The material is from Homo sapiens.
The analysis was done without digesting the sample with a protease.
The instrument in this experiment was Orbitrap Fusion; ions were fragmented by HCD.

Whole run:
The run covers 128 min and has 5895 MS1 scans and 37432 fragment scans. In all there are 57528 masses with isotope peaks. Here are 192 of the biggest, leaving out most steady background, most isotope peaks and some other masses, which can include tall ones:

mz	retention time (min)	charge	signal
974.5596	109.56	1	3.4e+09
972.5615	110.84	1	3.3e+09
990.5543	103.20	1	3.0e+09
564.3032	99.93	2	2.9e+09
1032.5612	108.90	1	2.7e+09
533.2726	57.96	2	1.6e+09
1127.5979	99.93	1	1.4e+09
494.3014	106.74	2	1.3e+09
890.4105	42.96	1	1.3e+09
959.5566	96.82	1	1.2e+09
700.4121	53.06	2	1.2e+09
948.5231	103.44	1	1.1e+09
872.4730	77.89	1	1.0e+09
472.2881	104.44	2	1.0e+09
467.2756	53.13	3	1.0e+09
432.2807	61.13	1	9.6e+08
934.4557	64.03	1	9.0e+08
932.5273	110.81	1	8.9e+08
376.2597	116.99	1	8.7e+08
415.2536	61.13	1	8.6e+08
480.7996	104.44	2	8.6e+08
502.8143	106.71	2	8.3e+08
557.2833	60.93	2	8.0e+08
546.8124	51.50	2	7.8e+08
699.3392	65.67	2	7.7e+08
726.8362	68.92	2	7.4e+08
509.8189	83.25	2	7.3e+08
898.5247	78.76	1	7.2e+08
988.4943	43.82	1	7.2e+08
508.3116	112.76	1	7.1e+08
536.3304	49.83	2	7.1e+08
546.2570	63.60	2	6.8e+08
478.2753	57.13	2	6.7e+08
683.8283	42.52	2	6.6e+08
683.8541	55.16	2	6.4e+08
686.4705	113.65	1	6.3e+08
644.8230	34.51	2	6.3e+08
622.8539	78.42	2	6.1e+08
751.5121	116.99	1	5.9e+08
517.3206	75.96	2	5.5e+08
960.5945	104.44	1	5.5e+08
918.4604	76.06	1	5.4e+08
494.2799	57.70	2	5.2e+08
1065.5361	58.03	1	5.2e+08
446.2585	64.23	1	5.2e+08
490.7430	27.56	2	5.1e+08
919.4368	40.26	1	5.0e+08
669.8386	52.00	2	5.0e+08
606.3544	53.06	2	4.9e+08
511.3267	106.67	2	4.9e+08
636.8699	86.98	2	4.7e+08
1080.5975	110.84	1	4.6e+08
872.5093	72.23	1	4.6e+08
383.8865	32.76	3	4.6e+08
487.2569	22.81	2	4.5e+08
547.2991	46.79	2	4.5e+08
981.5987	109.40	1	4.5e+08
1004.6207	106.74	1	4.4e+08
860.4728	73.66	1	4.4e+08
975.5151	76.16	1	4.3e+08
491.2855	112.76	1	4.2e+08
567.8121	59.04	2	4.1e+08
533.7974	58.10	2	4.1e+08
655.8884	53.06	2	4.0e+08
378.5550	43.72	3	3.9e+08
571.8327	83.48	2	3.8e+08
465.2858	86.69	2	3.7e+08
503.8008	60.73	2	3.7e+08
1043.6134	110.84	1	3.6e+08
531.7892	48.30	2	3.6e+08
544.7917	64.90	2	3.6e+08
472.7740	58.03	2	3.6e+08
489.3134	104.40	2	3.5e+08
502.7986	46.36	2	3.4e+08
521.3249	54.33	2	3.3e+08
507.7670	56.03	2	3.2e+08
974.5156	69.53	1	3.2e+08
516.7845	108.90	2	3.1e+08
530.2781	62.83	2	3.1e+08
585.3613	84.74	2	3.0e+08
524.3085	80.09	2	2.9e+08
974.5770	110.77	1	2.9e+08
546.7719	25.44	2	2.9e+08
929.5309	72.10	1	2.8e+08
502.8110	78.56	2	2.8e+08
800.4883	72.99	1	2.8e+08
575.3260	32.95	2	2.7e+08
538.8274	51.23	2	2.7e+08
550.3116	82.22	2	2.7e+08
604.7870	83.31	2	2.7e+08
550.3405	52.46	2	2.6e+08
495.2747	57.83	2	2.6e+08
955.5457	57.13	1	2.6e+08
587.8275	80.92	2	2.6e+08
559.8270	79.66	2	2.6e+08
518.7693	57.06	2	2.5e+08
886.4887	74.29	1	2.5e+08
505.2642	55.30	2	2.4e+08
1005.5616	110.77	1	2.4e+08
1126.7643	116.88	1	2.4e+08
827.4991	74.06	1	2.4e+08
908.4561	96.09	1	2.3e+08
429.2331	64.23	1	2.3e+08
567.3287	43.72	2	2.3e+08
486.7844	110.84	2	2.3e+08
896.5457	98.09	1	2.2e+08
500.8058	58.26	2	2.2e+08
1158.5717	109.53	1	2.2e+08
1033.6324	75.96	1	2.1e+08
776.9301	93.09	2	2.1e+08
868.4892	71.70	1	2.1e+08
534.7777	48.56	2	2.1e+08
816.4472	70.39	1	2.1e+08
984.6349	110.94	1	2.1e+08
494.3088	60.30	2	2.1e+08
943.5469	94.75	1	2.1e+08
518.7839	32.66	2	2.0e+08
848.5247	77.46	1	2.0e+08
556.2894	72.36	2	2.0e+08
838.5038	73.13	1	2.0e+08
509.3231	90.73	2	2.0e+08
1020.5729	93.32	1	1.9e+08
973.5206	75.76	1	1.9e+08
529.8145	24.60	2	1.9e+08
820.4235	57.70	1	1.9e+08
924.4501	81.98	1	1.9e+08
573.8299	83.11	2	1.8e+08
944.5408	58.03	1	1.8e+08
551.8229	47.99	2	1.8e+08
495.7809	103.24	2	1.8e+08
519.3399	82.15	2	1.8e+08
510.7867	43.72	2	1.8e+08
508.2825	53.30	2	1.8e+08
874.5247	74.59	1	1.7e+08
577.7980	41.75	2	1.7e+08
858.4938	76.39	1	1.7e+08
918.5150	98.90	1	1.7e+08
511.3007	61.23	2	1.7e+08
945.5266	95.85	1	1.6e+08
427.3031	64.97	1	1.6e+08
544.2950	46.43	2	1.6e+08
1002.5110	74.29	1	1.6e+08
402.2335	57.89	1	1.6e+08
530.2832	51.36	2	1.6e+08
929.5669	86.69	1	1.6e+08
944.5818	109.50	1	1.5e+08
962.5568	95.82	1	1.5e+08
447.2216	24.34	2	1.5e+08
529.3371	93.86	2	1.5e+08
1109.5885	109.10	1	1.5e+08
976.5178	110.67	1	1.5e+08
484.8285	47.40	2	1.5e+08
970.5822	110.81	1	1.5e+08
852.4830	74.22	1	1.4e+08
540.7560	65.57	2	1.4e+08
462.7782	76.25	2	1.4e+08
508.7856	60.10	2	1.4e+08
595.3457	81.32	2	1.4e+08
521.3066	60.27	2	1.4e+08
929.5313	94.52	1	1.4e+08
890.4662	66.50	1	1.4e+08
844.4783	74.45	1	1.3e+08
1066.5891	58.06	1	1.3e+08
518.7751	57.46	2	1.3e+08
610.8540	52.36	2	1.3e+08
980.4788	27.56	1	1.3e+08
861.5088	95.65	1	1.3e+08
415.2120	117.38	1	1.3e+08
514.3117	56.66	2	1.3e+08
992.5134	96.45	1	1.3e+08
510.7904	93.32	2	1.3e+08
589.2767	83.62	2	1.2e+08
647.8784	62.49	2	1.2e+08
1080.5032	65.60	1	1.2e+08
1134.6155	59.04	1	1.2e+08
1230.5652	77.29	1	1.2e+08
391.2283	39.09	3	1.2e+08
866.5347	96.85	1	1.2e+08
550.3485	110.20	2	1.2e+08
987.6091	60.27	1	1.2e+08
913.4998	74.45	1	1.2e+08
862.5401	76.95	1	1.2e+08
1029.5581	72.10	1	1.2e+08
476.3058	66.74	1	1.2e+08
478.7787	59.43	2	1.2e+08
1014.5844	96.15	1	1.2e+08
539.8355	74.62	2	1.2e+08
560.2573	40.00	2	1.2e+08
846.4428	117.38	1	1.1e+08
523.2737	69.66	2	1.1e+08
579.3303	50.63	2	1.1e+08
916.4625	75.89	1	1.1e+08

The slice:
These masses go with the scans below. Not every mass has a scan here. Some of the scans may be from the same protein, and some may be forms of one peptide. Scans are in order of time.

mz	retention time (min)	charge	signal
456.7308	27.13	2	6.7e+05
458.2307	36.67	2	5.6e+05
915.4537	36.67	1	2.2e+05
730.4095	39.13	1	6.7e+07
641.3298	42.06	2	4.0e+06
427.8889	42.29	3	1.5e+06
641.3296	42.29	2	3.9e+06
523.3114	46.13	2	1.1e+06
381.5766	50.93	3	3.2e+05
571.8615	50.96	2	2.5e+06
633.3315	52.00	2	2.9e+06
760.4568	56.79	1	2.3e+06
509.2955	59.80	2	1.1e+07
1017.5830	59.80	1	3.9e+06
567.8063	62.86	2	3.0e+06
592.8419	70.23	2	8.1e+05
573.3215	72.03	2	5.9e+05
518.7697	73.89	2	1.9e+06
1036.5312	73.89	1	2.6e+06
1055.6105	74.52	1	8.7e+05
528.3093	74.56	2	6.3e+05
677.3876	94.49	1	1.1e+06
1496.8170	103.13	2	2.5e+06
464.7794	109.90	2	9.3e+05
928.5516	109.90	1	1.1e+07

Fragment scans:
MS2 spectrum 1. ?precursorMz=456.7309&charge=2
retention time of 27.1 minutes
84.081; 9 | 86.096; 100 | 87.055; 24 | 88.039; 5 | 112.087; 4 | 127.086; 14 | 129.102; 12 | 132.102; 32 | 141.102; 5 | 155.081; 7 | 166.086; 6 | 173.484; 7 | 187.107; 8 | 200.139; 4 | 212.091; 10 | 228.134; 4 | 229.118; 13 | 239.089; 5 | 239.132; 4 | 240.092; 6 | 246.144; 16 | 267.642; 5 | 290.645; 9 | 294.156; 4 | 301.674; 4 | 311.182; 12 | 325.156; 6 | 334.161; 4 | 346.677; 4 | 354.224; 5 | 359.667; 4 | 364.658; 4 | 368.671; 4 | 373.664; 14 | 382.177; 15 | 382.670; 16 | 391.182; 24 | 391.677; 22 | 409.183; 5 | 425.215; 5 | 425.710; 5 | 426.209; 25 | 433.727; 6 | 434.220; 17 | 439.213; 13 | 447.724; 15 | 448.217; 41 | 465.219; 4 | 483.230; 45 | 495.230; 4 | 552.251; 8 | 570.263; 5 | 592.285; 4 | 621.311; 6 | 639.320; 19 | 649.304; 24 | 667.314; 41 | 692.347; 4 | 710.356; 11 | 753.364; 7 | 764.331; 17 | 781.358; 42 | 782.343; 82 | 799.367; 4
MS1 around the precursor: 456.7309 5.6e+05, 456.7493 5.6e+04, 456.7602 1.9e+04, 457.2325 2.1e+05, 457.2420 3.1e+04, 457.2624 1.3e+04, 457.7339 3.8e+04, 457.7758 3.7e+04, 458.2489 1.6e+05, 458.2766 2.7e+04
Assignments:
86.096 L/I immonium
87.055 N immonium
88.039 D immonium
112.087 R-NH3 immonium
127.086 a2
132.102 y1
155.081 b2
228.134 y2-H2O
229.118 y2-NH3
246.144 y2
290.645 b6 2+
294.156 b3-NH3
311.182 b3
325.156 b7-H2O 2+
334.161 b7 2+
382.177 b8-H2O 2+
382.670 b8-NH3 2+
391.182 b8 2+
409.183 b4-NH3
426.209 b4
447.724 prec-H2O 2+
448.217 prec-NH3 2+
465.219 b5-H2O
483.230 b5
639.320 a7
649.304 b7-H2O
667.314 b7
753.364 a8
764.331 b8-NH3
781.358 b8
Sequences that fit:
- GPRDGPSNL, probability 0.99
From: Homeobox protein aristaless-like 3 (ALX3, O95076)

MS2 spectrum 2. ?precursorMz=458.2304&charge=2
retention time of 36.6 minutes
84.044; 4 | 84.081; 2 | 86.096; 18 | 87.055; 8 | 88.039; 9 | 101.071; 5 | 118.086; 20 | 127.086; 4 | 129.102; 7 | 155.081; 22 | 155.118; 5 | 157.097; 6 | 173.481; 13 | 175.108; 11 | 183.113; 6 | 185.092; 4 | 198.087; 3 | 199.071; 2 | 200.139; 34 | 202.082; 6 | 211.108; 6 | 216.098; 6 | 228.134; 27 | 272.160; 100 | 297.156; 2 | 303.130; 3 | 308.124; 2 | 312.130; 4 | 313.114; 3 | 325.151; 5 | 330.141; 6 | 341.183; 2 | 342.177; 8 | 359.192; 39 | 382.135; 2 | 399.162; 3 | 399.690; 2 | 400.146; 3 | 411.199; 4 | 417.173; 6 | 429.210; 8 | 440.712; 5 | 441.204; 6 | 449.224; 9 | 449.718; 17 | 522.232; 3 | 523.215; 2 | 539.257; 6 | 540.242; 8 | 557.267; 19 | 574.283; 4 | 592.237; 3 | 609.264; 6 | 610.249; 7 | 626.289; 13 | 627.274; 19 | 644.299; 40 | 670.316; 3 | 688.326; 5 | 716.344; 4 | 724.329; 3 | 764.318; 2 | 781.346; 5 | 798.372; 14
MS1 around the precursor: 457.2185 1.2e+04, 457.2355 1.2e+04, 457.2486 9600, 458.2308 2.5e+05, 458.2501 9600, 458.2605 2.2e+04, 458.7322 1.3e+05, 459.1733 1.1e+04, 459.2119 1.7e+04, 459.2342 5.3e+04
Assignments:
84.044 Q-NH3 immonium
86.096 L/I immonium
87.055 a1
101.071 Q immonium
118.086 y1
127.086 int. PG-CO
155.081 int. PG
157.097 y2-H2O
175.108 y2
185.092 int. SP
198.087 int. SQ-H2O
200.139 a2
202.082 int. NS
211.108 b2-NH3
216.098 int. SQ
228.134 b2
272.160 y3
303.130 int. SQS
312.130 int. NSQ-H2O
325.151 b3-NH3
330.141 int. NSQ
341.183 y4-H2O
342.177 b3
359.192 y4
411.199 b4-H2O
417.173 int. NSQS
429.210 b4
449.224 prec-H2O 2+
449.718 prec-NH3 2+
539.257 b5-H2O
540.242 b5-NH3
557.267 b5
574.283 y6
626.289 b6-H2O
627.274 b6-NH3
644.299 b6
670.316 y7-H2O
688.326 y7
724.329 b7-NH3
781.346 b8-NH3
798.372 b8
Sequences that fit:
- NLNSQSPGV, probability 0.99
From: tRNA (32-2'-O)-methyltransferase regulator THADA (THADA, Q6YHU6)

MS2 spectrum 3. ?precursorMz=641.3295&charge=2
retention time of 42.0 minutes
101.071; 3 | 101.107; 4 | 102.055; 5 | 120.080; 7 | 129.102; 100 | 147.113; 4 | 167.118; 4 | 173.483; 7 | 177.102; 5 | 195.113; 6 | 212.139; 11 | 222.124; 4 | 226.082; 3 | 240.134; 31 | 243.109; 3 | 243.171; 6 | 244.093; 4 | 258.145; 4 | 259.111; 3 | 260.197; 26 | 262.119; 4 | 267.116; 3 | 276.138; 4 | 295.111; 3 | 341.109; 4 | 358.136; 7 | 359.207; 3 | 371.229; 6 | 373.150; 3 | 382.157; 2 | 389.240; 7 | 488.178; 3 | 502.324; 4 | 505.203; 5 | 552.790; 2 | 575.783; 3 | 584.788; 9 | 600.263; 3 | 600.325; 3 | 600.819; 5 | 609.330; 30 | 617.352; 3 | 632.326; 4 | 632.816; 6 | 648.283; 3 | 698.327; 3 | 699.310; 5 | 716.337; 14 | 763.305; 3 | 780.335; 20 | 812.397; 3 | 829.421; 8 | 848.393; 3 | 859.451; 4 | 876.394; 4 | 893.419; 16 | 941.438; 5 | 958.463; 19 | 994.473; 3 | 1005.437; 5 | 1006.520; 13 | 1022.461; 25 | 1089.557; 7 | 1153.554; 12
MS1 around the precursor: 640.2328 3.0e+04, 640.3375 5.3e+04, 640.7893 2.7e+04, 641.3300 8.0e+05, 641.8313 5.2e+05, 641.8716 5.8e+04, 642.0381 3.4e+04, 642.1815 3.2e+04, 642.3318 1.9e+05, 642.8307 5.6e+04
Assignments:
101.071 Q immonium
101.107 a1
102.055 E immonium
120.080 F immonium
212.139 b2-CH4SO
243.171 y2-NH3
259.111 b2-NH3
260.197 y2
276.138 b2
358.136 int. NQD
359.207 b3-CH4SO
371.229 y3-H2O
382.157 b6-NH3 2+
389.240 y3
502.324 y4
505.203 int. FNQD
575.783 b9 2+
600.325 y5-NH3
609.330 prec-CH4SO 2+
617.352 y5
632.326 prec-H2O 2+
632.816 prec-NH3 2+
648.283 b5-NH3
716.337 b6-CH4SO
763.305 b6-NH3
780.335 b6
829.421 b7-CH4SO
859.451 y7
876.394 b7-NH3
893.419 b7
958.463 b8-CH4SO
1005.437 b8-NH3
1006.520 y8
1022.461 b8
1089.557 y9-CH4SO
1153.554 y9
Sequences that fit:
- KM[Oxidation]FNQDIEKL, probability 0.99
From: Interferon-induced GTP-binding protein Mx2 (MX2, P20592)

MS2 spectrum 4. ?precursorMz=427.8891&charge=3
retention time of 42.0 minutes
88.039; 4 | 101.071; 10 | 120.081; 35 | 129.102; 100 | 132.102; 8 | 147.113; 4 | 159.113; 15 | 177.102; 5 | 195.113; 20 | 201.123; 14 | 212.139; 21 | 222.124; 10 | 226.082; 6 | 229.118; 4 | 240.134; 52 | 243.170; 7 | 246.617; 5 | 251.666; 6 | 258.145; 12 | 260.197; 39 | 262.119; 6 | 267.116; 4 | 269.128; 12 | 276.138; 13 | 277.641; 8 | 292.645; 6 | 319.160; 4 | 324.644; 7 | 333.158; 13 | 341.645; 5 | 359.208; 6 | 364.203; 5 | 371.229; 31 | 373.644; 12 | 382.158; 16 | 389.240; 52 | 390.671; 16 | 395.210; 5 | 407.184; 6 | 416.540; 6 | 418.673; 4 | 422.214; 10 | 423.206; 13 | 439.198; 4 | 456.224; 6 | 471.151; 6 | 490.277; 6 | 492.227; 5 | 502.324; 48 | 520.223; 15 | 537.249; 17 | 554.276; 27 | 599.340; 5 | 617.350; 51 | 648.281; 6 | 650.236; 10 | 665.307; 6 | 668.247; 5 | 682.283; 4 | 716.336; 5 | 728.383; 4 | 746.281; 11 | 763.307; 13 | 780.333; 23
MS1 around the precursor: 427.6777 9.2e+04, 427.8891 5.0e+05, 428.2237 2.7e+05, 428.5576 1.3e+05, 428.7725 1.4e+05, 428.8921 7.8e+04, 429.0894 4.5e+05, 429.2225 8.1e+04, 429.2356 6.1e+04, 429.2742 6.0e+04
Same neutral mass as scan 3, at another charge and at about the same time. Shared peaks include scan 3's b2, b6, y2, y3, y4 and y5.
Assignments:
88.039 D immonium
101.071 Q immonium
120.081 F immonium
132.102 y1
201.123 int. DI-CO
212.139 b2-CH4SO
229.118 int. DI
240.134 int. EK-H2O
243.170 y2-NH3
251.666 y4 2+
258.145 int. EK
260.197 y2
262.119 int. FN
269.128 b4 2+
276.138 b2
324.644 b5-NH3 2+
333.158 b5 2+
359.208 b3-CH4SO
364.203 y6-H2O 2+
371.229 y3-H2O
382.158 b6-NH3 2+
389.240 y3
390.671 b6 2+
395.210 a3
422.214 prec-NH3 3+
423.206 b3
502.324 y4
520.223 b4-NH3
537.249 b4
599.340 y5-H2O
617.350 y5
648.281 b5-NH3
665.307 b5
716.336 b6-CH4SO
728.383 y6-NH3
763.307 b6-NH3
780.333 b6
Sequences that fit:
- KM[Oxidation]FNQDIEKL, probability 0.99
From: Interferon-induced GTP-binding protein Mx2 (MX2, P20592)

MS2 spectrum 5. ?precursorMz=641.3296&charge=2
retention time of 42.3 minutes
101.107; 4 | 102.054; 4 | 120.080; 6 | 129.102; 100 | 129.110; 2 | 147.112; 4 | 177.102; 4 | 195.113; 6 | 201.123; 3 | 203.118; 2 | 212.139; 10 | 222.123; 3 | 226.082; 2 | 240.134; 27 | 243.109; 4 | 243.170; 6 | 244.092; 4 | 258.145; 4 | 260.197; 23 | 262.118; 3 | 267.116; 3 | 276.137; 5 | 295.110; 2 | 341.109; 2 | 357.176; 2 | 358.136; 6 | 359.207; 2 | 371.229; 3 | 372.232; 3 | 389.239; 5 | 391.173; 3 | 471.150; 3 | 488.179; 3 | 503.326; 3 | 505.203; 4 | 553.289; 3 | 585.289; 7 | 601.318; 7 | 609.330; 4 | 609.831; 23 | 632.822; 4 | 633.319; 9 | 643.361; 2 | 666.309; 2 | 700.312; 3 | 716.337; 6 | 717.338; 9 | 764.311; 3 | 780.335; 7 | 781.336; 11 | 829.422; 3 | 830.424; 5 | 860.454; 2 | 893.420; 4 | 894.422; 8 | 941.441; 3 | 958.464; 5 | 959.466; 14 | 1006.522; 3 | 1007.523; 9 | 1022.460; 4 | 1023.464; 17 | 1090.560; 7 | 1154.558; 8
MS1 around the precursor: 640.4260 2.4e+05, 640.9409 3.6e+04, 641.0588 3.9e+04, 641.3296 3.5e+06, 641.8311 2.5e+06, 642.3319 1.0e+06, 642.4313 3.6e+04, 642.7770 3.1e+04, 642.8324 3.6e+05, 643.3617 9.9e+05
The same precursor as scan 3 and at about the same time. Shared peaks include that scan's b2, b6, b7, b8, y2, y3 and y8.
Assignments:
101.107 a1
102.054 E immonium
120.080 F immonium
212.139 b2-CH4SO
243.170 y2-NH3
260.197 y2
276.137 b2
359.207 b3-CH4SO
371.229 y3-H2O
389.239 y3
609.330 prec-CH4SO 2+
632.822 prec-NH3 2+
716.337 b6-CH4SO
780.335 b6
829.422 b7-CH4SO
893.420 b7
958.464 b8-CH4SO
1006.522 y8
1022.460 b8
Sequences that fit:
- KM[Oxidation]FNQDIEKL, probability 0.90
From: Interferon-induced GTP-binding protein Mx2 (MX2, P20592)

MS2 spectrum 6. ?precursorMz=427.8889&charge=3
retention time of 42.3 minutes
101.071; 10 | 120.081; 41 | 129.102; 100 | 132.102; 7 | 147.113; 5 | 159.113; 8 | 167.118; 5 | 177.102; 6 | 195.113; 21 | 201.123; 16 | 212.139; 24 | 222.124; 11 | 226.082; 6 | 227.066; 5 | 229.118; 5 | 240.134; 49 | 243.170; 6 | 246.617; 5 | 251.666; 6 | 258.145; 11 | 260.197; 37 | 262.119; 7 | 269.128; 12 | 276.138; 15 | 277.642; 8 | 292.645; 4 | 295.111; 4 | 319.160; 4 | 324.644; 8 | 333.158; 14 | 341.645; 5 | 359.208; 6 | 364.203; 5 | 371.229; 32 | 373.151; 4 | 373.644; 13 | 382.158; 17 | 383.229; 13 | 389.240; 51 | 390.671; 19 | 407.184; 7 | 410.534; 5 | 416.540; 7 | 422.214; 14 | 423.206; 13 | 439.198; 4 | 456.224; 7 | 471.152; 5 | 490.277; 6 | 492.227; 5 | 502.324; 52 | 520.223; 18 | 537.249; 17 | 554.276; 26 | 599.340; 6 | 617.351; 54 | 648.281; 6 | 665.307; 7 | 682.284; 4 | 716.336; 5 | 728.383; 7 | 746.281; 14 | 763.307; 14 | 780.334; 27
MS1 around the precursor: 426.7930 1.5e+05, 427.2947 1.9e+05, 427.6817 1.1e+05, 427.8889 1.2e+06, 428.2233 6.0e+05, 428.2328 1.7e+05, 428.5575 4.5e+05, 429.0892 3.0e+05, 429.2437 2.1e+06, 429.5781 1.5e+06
The same neutral mass as scan 5, at another charge and at about the same time. Shared peaks include scan 5's b2, b6, y2 and y3.
Assignments:
101.071 Q immonium
120.081 F immonium
132.102 y1
201.123 int. DI-CO
212.139 b2-CH4SO
229.118 int. DI
240.134 int. EK-H2O
243.170 y2-NH3
251.666 y4 2+
258.145 int. EK
260.197 y2
262.119 int. FN
269.128 b4 2+
276.138 b2
295.111 int. M[Oxidation]F
324.644 b5-NH3 2+
333.158 b5 2+
359.208 b3-CH4SO
364.203 y6-H2O 2+
371.229 y3-H2O
382.158 b6-NH3 2+
389.240 y3
390.671 b6 2+
422.214 prec-NH3 3+
423.206 b3
502.324 y4
520.223 b4-NH3
537.249 b4
599.340 y5-H2O
617.351 y5
648.281 b5-NH3
665.307 b5
716.336 b6-CH4SO
728.383 y6-NH3
763.307 b6-NH3
780.334 b6
Sequences that fit:
- KM[Oxidation]FNQDIEKL, probability 0.99
From: Interferon-induced GTP-binding protein Mx2 (MX2, P20592)

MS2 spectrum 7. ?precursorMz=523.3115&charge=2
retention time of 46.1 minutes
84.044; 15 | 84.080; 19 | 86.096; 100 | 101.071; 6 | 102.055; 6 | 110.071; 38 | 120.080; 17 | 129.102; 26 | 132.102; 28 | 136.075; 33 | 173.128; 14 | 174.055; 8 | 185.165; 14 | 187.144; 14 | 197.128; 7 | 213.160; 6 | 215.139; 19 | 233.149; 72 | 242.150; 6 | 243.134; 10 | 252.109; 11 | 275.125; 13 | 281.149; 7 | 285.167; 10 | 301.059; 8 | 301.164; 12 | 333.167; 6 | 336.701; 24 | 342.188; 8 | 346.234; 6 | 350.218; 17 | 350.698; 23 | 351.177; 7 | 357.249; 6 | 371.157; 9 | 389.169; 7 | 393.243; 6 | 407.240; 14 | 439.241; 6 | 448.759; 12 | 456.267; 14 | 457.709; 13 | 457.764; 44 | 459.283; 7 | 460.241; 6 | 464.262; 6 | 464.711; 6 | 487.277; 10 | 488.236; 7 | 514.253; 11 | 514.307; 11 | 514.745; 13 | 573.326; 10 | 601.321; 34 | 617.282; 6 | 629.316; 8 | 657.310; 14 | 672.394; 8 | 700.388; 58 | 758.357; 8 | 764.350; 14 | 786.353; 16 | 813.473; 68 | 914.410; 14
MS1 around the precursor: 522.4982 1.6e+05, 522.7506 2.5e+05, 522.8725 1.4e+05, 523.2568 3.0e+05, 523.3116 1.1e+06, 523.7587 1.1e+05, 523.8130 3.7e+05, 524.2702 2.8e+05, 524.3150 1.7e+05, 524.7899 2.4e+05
Assignments:
86.096 L/I immonium
110.071 H immonium
132.102 y1
185.165 a2
213.160 b2
215.139 y2-H2O
233.149 y2
252.109 int. HN
275.125 int. HH
301.164 b5 2+
342.188 b6-NH3 2+
346.234 y3
350.218 b3
350.698 b6 2+
351.177 int. HNV
389.169 int. HHN
407.240 b7 2+
448.759 b8-H2O 2+
457.764 b8 2+
459.283 a4
464.262 int. HNVI
487.277 b4
488.236 int. HHNV
514.307 prec-H2O 2+
573.326 a5
601.321 b5
672.394 a6
700.388 b6
813.473 b7
Sequences that fit:
- VLHHNVITL, probability 0.99
From: Death-associated protein kinase 2 (DAPK2, Q9UIK4)

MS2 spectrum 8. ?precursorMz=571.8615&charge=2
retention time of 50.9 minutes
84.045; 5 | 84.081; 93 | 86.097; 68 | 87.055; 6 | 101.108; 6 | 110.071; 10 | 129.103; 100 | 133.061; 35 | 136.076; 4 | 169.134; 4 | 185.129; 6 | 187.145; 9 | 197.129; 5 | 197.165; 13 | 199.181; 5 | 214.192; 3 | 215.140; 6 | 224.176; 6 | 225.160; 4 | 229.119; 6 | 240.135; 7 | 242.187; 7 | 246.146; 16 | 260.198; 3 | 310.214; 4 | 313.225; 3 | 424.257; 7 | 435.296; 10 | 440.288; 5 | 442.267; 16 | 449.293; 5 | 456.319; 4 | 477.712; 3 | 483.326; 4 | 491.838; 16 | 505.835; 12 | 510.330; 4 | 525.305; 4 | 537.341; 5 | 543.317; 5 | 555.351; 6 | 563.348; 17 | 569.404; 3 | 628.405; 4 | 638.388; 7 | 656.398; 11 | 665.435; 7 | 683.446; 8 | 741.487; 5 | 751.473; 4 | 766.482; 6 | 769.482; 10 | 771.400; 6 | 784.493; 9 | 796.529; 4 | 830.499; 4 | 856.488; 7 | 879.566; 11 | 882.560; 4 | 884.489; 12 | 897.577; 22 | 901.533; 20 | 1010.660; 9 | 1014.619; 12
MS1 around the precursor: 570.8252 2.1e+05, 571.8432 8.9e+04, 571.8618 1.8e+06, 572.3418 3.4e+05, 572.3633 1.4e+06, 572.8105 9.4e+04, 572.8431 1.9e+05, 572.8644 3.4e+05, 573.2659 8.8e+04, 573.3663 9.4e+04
Assignments:
84.045 E-H2O immonium
84.081 K-NH3 immonium
86.097 L/I immonium
87.055 N immonium
101.108 a1
133.061 y1
185.129 int. LA
187.145 int. LT-CO
197.129 int. LT-H2O
214.192 a2
215.140 int. LT
224.176 b2-H2O
225.160 b2-NH3
229.119 y2-NH3
242.187 b2
246.146 y2
313.225 b3
424.257 b4-H2O
440.288 b8-H2O 2+
442.267 b4
449.293 b8 2+
456.319 int. KLTI
505.835 b9 2+
555.351 y5-H2O
563.348 prec-NH3 2+
665.435 b6-H2O
683.446 b6
766.482 b7-H2O
784.493 b7
830.499 y7
879.566 b8-H2O
897.577 b8
901.533 y8
1010.660 b9
1014.619 y9
Sequences that fit:
- KLAEKLTILN, probability 0.99
From: Nck-associated protein 1-like (NCKAP1L, P55160) (or a close relative)

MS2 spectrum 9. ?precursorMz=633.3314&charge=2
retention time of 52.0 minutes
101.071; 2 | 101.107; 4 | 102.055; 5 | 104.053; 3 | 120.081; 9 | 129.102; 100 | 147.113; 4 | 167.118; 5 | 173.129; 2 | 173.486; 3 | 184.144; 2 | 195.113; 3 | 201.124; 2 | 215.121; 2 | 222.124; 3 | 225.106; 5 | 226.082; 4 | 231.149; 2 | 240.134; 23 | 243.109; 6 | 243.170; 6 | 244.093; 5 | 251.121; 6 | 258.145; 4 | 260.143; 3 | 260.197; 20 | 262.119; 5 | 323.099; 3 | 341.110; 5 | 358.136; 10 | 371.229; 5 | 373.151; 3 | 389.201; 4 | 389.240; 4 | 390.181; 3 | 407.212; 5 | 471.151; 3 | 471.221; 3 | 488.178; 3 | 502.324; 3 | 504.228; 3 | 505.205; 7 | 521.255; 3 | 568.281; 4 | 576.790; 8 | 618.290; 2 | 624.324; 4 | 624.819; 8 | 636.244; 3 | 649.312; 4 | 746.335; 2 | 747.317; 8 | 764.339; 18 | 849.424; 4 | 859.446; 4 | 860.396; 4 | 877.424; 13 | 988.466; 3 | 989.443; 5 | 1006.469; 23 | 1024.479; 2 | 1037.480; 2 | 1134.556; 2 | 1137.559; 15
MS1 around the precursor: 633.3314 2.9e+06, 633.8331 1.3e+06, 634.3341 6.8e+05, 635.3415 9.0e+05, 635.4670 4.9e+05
Against scan 3, this peptide measures about 16.00 Da lighter. Shared peaks include scan 3's y2, y3, y4 and y7. Shifted by that mass: that scan's b2 to 260.143, b6 to 764.339, b7 to 877.424, b8 to 1006.469, y9 to 1137.559.
Assignments:
101.071 Q immonium
101.107 a1
102.055 E immonium
104.053 M immonium
120.081 F immonium
240.134 int. EK-H2O
243.109 int. NQ
243.170 y2-NH3
244.093 int. QD
258.145 int. EK
260.143 b2
260.197 y2
262.119 int. FN
358.136 int. NQD
371.229 y3-H2O
389.201 b3-H2O
389.240 y3
390.181 b3-NH3
407.212 b3
471.221 int. NQDI
502.324 y4
504.228 b4-NH3
505.205 int. FNQD
521.255 b4
624.324 prec-H2O 2+
624.819 prec-NH3 2+
649.312 b5
746.335 b6-H2O
747.317 b6-NH3
764.339 b6
849.424 a7
859.446 y7
860.396 b7-NH3
877.424 b7
989.443 b8-NH3
1006.469 b8
1134.556 b9
1137.559 y9
Sequences that fit:
- KMFNQDIEKL, probability 0.99
From: Interferon-induced GTP-binding protein Mx2 (MX2, P20592)

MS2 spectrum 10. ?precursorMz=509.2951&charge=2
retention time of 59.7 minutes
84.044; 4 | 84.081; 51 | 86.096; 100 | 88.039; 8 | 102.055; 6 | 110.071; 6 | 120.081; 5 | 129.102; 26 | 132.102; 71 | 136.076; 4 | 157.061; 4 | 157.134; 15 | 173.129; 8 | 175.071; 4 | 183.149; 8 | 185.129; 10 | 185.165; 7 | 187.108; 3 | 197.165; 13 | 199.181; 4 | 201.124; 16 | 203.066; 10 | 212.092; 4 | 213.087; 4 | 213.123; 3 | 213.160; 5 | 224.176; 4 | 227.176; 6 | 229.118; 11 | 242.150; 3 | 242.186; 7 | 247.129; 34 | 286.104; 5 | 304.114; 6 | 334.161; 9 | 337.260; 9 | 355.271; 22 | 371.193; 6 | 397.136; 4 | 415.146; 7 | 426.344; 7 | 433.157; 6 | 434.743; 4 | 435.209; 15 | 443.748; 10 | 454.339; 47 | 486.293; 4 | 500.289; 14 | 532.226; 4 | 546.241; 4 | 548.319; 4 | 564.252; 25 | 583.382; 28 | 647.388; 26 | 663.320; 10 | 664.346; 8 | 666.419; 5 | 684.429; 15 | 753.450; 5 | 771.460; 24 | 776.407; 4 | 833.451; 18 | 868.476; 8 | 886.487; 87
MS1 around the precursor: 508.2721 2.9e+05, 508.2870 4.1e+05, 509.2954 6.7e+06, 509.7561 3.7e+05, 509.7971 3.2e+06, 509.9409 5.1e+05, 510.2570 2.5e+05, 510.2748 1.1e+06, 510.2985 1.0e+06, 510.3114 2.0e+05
Assignments:
84.044 E-H2O immonium
84.081 K-NH3 immonium
86.096 L/I immonium
88.039 D immonium
102.055 E immonium
132.102 y1
175.071 int. SD-CO
185.165 int. LV-CO
199.181 int. LL-CO
203.066 int. SD
213.160 int. LV
224.176 b2-H2O
227.176 int. LL
229.118 y2-H2O
242.186 b2
247.129 y2
286.104 int. TSD-H2O
304.114 int. TSD
334.161 y3
337.260 b3-H2O
355.271 b3
426.344 a4
433.157 int. ETSD
434.743 b8-H2O 2+
435.209 y4
443.748 b8 2+
454.339 b4
500.289 prec-H2O 2+
546.241 y5-H2O
564.252 y5
583.382 b5
663.320 y6
666.419 b6-H2O
684.429 b6
753.450 b7-H2O
771.460 b7
776.407 y7
868.476 b8-H2O
886.487 b8
Sequences that fit:
- KLLVETSDL, probability 0.99
From: Nck-associated protein 1-like (NCKAP1L, P55160)
Probably co-isolated: ALGEPLYRV [z=2] - b2 185.129, b3 242.150, b4 371.193, y5 647.388, y7 833.451

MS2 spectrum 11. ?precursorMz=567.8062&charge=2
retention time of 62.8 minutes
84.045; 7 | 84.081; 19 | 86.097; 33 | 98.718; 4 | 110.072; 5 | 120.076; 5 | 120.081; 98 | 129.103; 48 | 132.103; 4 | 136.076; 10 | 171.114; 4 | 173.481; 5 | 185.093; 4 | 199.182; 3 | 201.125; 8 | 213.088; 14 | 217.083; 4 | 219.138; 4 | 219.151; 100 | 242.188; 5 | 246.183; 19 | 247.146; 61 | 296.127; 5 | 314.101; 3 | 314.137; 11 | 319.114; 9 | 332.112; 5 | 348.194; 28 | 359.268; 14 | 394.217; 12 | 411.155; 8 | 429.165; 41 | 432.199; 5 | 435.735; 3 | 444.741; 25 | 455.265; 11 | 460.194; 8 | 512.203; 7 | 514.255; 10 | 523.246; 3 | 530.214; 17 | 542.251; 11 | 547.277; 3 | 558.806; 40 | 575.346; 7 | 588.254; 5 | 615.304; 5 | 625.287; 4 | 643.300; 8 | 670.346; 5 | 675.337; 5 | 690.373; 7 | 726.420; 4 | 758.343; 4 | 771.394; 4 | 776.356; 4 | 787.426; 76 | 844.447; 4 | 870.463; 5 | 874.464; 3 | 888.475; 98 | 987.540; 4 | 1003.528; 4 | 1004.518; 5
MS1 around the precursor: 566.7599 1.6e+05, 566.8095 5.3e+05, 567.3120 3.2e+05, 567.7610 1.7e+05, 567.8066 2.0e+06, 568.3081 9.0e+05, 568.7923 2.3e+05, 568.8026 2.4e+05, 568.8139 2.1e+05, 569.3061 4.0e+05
Assignments:
84.081 K-NH3 immonium
86.097 L/I immonium
120.081 F immonium
185.093 int. PD-CO
201.125 int. VT
213.088 int. PD
217.083 int. DT
219.151 a2
242.188 int. IK
246.183 y2
247.146 b2
296.127 int. TPD-H2O
314.101 int. DTD-H2O
314.137 int. TPD
332.112 int. DTD
348.194 b3
359.268 y3
394.217 y7 2+
429.165 int. PDTD
435.735 y8-H2O 2+
444.741 y8 2+
542.251 int. PDTDI
558.806 prec-H2O 2+
575.346 y5
670.346 int. PDTDIK
690.373 y6
758.343 b7-H2O
776.356 b7
787.426 y7
870.463 y8-H2O
888.475 y8
987.540 y9
Sequences that fit:
- FVTPDTDIKV, probability 0.99
From: Nck-associated protein 1-like (NCKAP1L, P55160)

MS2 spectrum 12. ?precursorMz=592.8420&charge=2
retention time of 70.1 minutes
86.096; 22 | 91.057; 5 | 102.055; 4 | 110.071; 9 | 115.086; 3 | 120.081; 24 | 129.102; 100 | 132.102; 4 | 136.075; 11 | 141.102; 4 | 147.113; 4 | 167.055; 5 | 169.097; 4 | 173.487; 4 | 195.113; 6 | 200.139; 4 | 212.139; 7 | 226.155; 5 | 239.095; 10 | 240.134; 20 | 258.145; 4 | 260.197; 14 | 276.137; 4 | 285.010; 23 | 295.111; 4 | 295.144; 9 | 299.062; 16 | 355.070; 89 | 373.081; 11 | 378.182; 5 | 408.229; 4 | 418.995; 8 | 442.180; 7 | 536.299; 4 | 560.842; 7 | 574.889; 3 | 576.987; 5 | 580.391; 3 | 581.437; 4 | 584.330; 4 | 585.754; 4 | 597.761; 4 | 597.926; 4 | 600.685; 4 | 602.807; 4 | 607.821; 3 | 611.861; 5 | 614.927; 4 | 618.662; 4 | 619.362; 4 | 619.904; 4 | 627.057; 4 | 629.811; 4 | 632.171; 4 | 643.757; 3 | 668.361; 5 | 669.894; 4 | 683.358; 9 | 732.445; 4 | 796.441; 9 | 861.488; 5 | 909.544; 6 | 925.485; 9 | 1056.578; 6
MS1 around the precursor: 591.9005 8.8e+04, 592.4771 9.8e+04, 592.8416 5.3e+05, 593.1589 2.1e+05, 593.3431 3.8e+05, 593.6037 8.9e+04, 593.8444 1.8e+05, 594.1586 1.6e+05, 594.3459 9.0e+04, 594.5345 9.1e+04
Assignments:
86.096 L/I immonium
102.055 E immonium
120.081 F immonium
132.102 y1
212.139 b2-CH4SO
260.197 y2
276.137 b2
560.842 prec-CH4SO 2+
584.330 prec-NH3 2+
619.362 b5-CH4SO
683.358 b5
732.445 b6-CH4SO
796.441 b6
861.488 b7-CH4SO
909.544 y7
925.485 b7
1056.578 y8
Sequences that fit:
- KM[Oxidation]FFLIEKI, probability 0.99
From: Interferon-induced GTP-binding protein Mx2 (MX2, P20592)

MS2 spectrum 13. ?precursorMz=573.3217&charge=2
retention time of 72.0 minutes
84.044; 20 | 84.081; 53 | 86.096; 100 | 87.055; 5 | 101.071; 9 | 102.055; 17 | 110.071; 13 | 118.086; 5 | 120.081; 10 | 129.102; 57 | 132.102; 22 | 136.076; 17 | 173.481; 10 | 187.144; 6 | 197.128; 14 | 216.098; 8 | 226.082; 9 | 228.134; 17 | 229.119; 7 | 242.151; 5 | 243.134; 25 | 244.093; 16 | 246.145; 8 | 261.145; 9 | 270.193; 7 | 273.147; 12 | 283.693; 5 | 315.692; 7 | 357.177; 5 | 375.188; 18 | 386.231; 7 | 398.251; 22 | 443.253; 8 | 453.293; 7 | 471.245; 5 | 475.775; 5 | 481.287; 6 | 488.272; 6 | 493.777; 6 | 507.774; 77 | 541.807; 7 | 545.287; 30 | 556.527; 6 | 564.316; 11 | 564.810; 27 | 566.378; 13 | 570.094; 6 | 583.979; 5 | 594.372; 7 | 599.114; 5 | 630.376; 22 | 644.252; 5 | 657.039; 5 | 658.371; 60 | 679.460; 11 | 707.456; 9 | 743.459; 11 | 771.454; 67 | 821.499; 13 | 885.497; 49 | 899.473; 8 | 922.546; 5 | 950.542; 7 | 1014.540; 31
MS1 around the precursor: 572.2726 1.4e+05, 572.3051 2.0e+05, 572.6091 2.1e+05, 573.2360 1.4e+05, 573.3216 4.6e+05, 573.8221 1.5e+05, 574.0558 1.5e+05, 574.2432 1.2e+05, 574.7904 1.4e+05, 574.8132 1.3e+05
Assignments:
84.044 E-H2O immonium
86.096 L/I immonium
87.055 N immonium
101.071 Q immonium
102.055 E immonium
132.102 y1
216.098 int. NE-CO
226.082 int. NE-H2O
228.134 int. LN
242.151 int. LQ
243.134 y2-H2O
244.093 int. NE
261.145 y2
270.193 b2
273.147 b4 2+
357.177 y3-H2O
375.188 y3
386.231 b6 2+
398.251 b3
443.253 b7 2+
471.245 y4-NH3
481.287 b4-CH4SO
488.272 y4
507.774 b8 2+
545.287 b4
564.316 prec-H2O 2+
564.810 prec-NH3 2+
594.372 b5-CH4SO
630.376 a5
658.371 b5
707.456 b6-CH4SO
743.459 a6
771.454 b6
821.499 b7-CH4SO
885.497 b7
950.542 b8-CH4SO
1014.540 b8
Sequences that fit:
- RLQM[Oxidation]ILNEI, probability 0.98
From: tRNA (32-2'-O)-methyltransferase regulator THADA (THADA, Q6YHU6)

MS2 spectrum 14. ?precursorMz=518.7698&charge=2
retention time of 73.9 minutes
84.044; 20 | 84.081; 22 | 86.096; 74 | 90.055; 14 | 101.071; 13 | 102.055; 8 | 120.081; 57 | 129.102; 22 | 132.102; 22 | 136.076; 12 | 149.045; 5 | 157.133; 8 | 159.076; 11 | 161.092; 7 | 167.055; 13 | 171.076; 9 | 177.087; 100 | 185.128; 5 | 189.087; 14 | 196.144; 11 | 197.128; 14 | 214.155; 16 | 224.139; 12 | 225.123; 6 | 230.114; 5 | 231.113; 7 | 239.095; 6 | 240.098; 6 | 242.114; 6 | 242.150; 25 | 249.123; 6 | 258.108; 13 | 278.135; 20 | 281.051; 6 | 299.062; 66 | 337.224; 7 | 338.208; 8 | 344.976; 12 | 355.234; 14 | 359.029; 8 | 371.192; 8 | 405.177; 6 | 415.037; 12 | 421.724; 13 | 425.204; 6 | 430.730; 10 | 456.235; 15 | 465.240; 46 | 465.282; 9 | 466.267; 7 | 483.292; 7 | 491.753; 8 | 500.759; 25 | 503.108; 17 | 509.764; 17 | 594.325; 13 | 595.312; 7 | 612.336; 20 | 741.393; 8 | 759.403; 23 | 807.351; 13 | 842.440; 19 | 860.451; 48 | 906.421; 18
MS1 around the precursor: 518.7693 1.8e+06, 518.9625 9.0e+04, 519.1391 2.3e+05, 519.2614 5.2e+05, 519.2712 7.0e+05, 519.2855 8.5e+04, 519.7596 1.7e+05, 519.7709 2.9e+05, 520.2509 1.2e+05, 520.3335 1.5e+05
Assignments:
84.044 E-H2O immonium
86.096 L/I immonium
90.055 y1
101.071 a1
102.055 E immonium
120.081 F immonium
159.076 y2-H2O
161.092 int. TS-CO
171.076 int. TS-H2O
177.087 y2
189.087 int. TS
214.155 a2
224.139 b2-H2O
225.123 b2-NH3
230.114 int. QE-CO
231.113 int. FT-H2O
240.098 int. QE-H2O
242.150 b2
249.123 int. FT
258.108 int. QE
278.135 y3
337.224 b3-H2O
338.208 b3-NH3
355.234 b3
371.192 int. IQE
405.177 int. QEF
425.204 y4
465.282 b4-H2O
466.267 b4-NH3
483.292 b4
509.764 prec-H2O 2+
594.325 b5-H2O
595.312 b5-NH3
612.336 b5
741.393 b6-H2O
759.403 b6
842.440 b7-H2O
860.451 b7
Sequences that fit:
- QLIQEFTSA, probability 0.99
From: Exocyst complex component 5 (EXOC5, O00471)

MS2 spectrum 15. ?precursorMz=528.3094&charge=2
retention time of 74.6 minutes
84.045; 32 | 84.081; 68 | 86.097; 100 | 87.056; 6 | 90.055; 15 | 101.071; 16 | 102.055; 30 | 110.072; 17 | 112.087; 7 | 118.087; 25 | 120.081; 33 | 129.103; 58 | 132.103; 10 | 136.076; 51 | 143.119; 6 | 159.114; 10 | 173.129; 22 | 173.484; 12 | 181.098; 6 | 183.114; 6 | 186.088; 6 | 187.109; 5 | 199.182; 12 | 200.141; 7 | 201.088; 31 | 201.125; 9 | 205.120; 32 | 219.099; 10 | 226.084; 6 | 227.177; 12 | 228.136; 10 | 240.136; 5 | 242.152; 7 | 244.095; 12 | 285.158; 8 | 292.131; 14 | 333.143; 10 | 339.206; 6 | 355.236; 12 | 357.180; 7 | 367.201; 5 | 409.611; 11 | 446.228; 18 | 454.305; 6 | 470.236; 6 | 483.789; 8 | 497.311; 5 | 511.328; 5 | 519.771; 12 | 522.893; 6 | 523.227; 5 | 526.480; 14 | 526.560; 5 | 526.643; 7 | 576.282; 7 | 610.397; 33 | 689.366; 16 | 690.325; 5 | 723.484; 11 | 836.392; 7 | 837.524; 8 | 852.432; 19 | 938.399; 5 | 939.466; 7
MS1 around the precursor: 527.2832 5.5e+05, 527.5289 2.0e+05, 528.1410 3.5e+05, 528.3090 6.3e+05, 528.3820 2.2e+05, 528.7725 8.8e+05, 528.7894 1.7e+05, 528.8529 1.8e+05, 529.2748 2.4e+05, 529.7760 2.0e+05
Assignments:
84.045 E-H2O immonium
86.097 L/I immonium
87.056 N immonium
90.055 y1
101.071 Q immonium
102.055 E immonium
199.182 a2
201.088 y2-H2O
219.099 y2
227.177 b2
285.158 int. QVG
333.143 y3
355.236 b3
357.180 int. INE
446.228 y4
454.305 b4
511.328 b5
610.397 b6
723.484 b7
837.524 b8
Sequences that fit:
- ILQVGVINEA, probability 0.99
From: Desmocollin-1 (DSC1, Q08554), a common contaminant
Probably co-isolated: YQVGQLYSV [z=2] - y1 118.087, y2 205.120, b2 292.131, b5 576.282, b6 689.366, b7 852.432, b8 939.466

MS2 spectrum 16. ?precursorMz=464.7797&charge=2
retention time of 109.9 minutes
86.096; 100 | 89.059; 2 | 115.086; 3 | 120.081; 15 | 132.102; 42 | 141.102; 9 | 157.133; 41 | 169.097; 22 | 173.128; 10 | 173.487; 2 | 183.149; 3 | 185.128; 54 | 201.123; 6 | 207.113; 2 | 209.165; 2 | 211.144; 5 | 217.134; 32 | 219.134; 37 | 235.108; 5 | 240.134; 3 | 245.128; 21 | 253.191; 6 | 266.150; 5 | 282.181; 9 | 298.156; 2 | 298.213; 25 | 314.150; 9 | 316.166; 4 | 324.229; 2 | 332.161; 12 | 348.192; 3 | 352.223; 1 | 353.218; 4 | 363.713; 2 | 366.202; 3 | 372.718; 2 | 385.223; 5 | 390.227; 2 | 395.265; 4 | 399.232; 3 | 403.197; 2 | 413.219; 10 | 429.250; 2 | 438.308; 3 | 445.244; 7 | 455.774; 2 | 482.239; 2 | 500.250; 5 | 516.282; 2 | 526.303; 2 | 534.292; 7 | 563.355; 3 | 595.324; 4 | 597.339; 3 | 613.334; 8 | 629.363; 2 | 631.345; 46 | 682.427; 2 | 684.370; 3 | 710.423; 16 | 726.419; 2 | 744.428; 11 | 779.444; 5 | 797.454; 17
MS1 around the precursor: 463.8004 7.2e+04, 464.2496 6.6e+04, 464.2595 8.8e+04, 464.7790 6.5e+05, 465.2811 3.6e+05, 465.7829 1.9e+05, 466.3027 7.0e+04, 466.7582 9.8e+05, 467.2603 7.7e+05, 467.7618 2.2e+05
Assignments:
86.096 L/I immonium
120.081 F immonium
132.102 y1
141.102 int. PA-CO
157.133 a2
169.097 int. PA
183.149 int. LP-CO
185.128 b2
201.123 y2-H2O
207.113 int. FS-CO
211.144 int. LP
217.134 int. PF-CO
219.134 y2
235.108 int. FS
245.128 int. PF
266.150 int. PAP
282.181 int. LPA
298.213 b3
314.150 int. PFS-H2O
316.166 int. APF
324.229 int. LLP
332.161 int. PFS
348.192 y3-H2O
366.202 y3
395.265 b4
403.197 int. APFS
413.219 int. PAPF
445.244 y4-H2O
455.774 prec-H2O 2+
500.250 int. PAPFS
516.282 y5-H2O
534.292 y5
563.355 b6
613.334 y6-H2O
631.345 y6
682.427 a7
710.423 b7
726.419 y7-H2O
744.428 y7
779.444 b8-H2O
797.454 b8
Sequences that fit:
- ALLPAPFSL, probability 0.99
From: Histone-lysine N-methyltransferase, H3 lysine-36 specific (NSD1, Q96L73)

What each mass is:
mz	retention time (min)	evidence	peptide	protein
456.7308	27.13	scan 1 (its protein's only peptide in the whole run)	GPRDGPSNL	ALX3 (rests on one peptide)
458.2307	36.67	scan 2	NLNSQSPGV	THADA
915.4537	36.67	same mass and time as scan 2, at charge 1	NLNSQSPGV	THADA
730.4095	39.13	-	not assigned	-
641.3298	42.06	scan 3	KM[Oxidation]FNQDIEKL	MX2
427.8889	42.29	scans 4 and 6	KM[Oxidation]FNQDIEKL	MX2
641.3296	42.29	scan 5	KM[Oxidation]FNQDIEKL	MX2
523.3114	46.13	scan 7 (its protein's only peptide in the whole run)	VLHHNVITL	DAPK2 (rests on one peptide)
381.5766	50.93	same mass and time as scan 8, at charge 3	KLAEKLTILN	NCKAP1L (or a close relative)
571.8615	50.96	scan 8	KLAEKLTILN	NCKAP1L (or a close relative)
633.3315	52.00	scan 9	KMFNQDIEKL	MX2
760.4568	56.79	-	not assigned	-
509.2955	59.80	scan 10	KLLVETSDL	NCKAP1L
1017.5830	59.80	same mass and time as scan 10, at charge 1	KLLVETSDL	NCKAP1L
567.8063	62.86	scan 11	FVTPDTDIKV	NCKAP1L
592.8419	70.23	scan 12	KM[Oxidation]FFLIEKI	MX2
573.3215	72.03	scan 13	RLQM[Oxidation]ILNEI	THADA
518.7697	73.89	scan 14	QLIQEFTSA	EXOC5
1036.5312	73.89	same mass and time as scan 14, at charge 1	QLIQEFTSA	EXOC5
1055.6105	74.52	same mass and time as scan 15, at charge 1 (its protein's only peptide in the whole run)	ILQVGVINEA	DSC1, a contaminant (rests on one peptide)
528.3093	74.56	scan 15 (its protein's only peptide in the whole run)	ILQVGVINEA	DSC1, a contaminant (rests on one peptide)
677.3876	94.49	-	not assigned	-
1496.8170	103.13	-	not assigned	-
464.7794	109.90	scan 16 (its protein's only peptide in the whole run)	ALLPAPFSL	NSD1 (rests on one peptide)
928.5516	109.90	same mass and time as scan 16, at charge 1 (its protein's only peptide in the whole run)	ALLPAPFSL	NSD1 (rests on one peptide)

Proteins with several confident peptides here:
- Scans 2 and 13: 2 peptides of tRNA (32-2'-O)-methyltransferase regulator THADA (THADA, Q6YHU6). These scans cover residues 670-678 and 987-995 of its 1953 residues.
- Scans 3, 4, 5, 6, 9 and 12: 2 peptides of Interferon-induced GTP-binding protein Mx2 (MX2, P20592). These scans cover residues 418-436 of its 715 residues.
- Scans 8, 10 and 11: 3 peptides of Nck-associated protein 1-like (NCKAP1L, P55160). These scans cover residues 10-19, 530-538 and 946-955 of its 1127 residues. 1 of the peptides could also come from a close relative.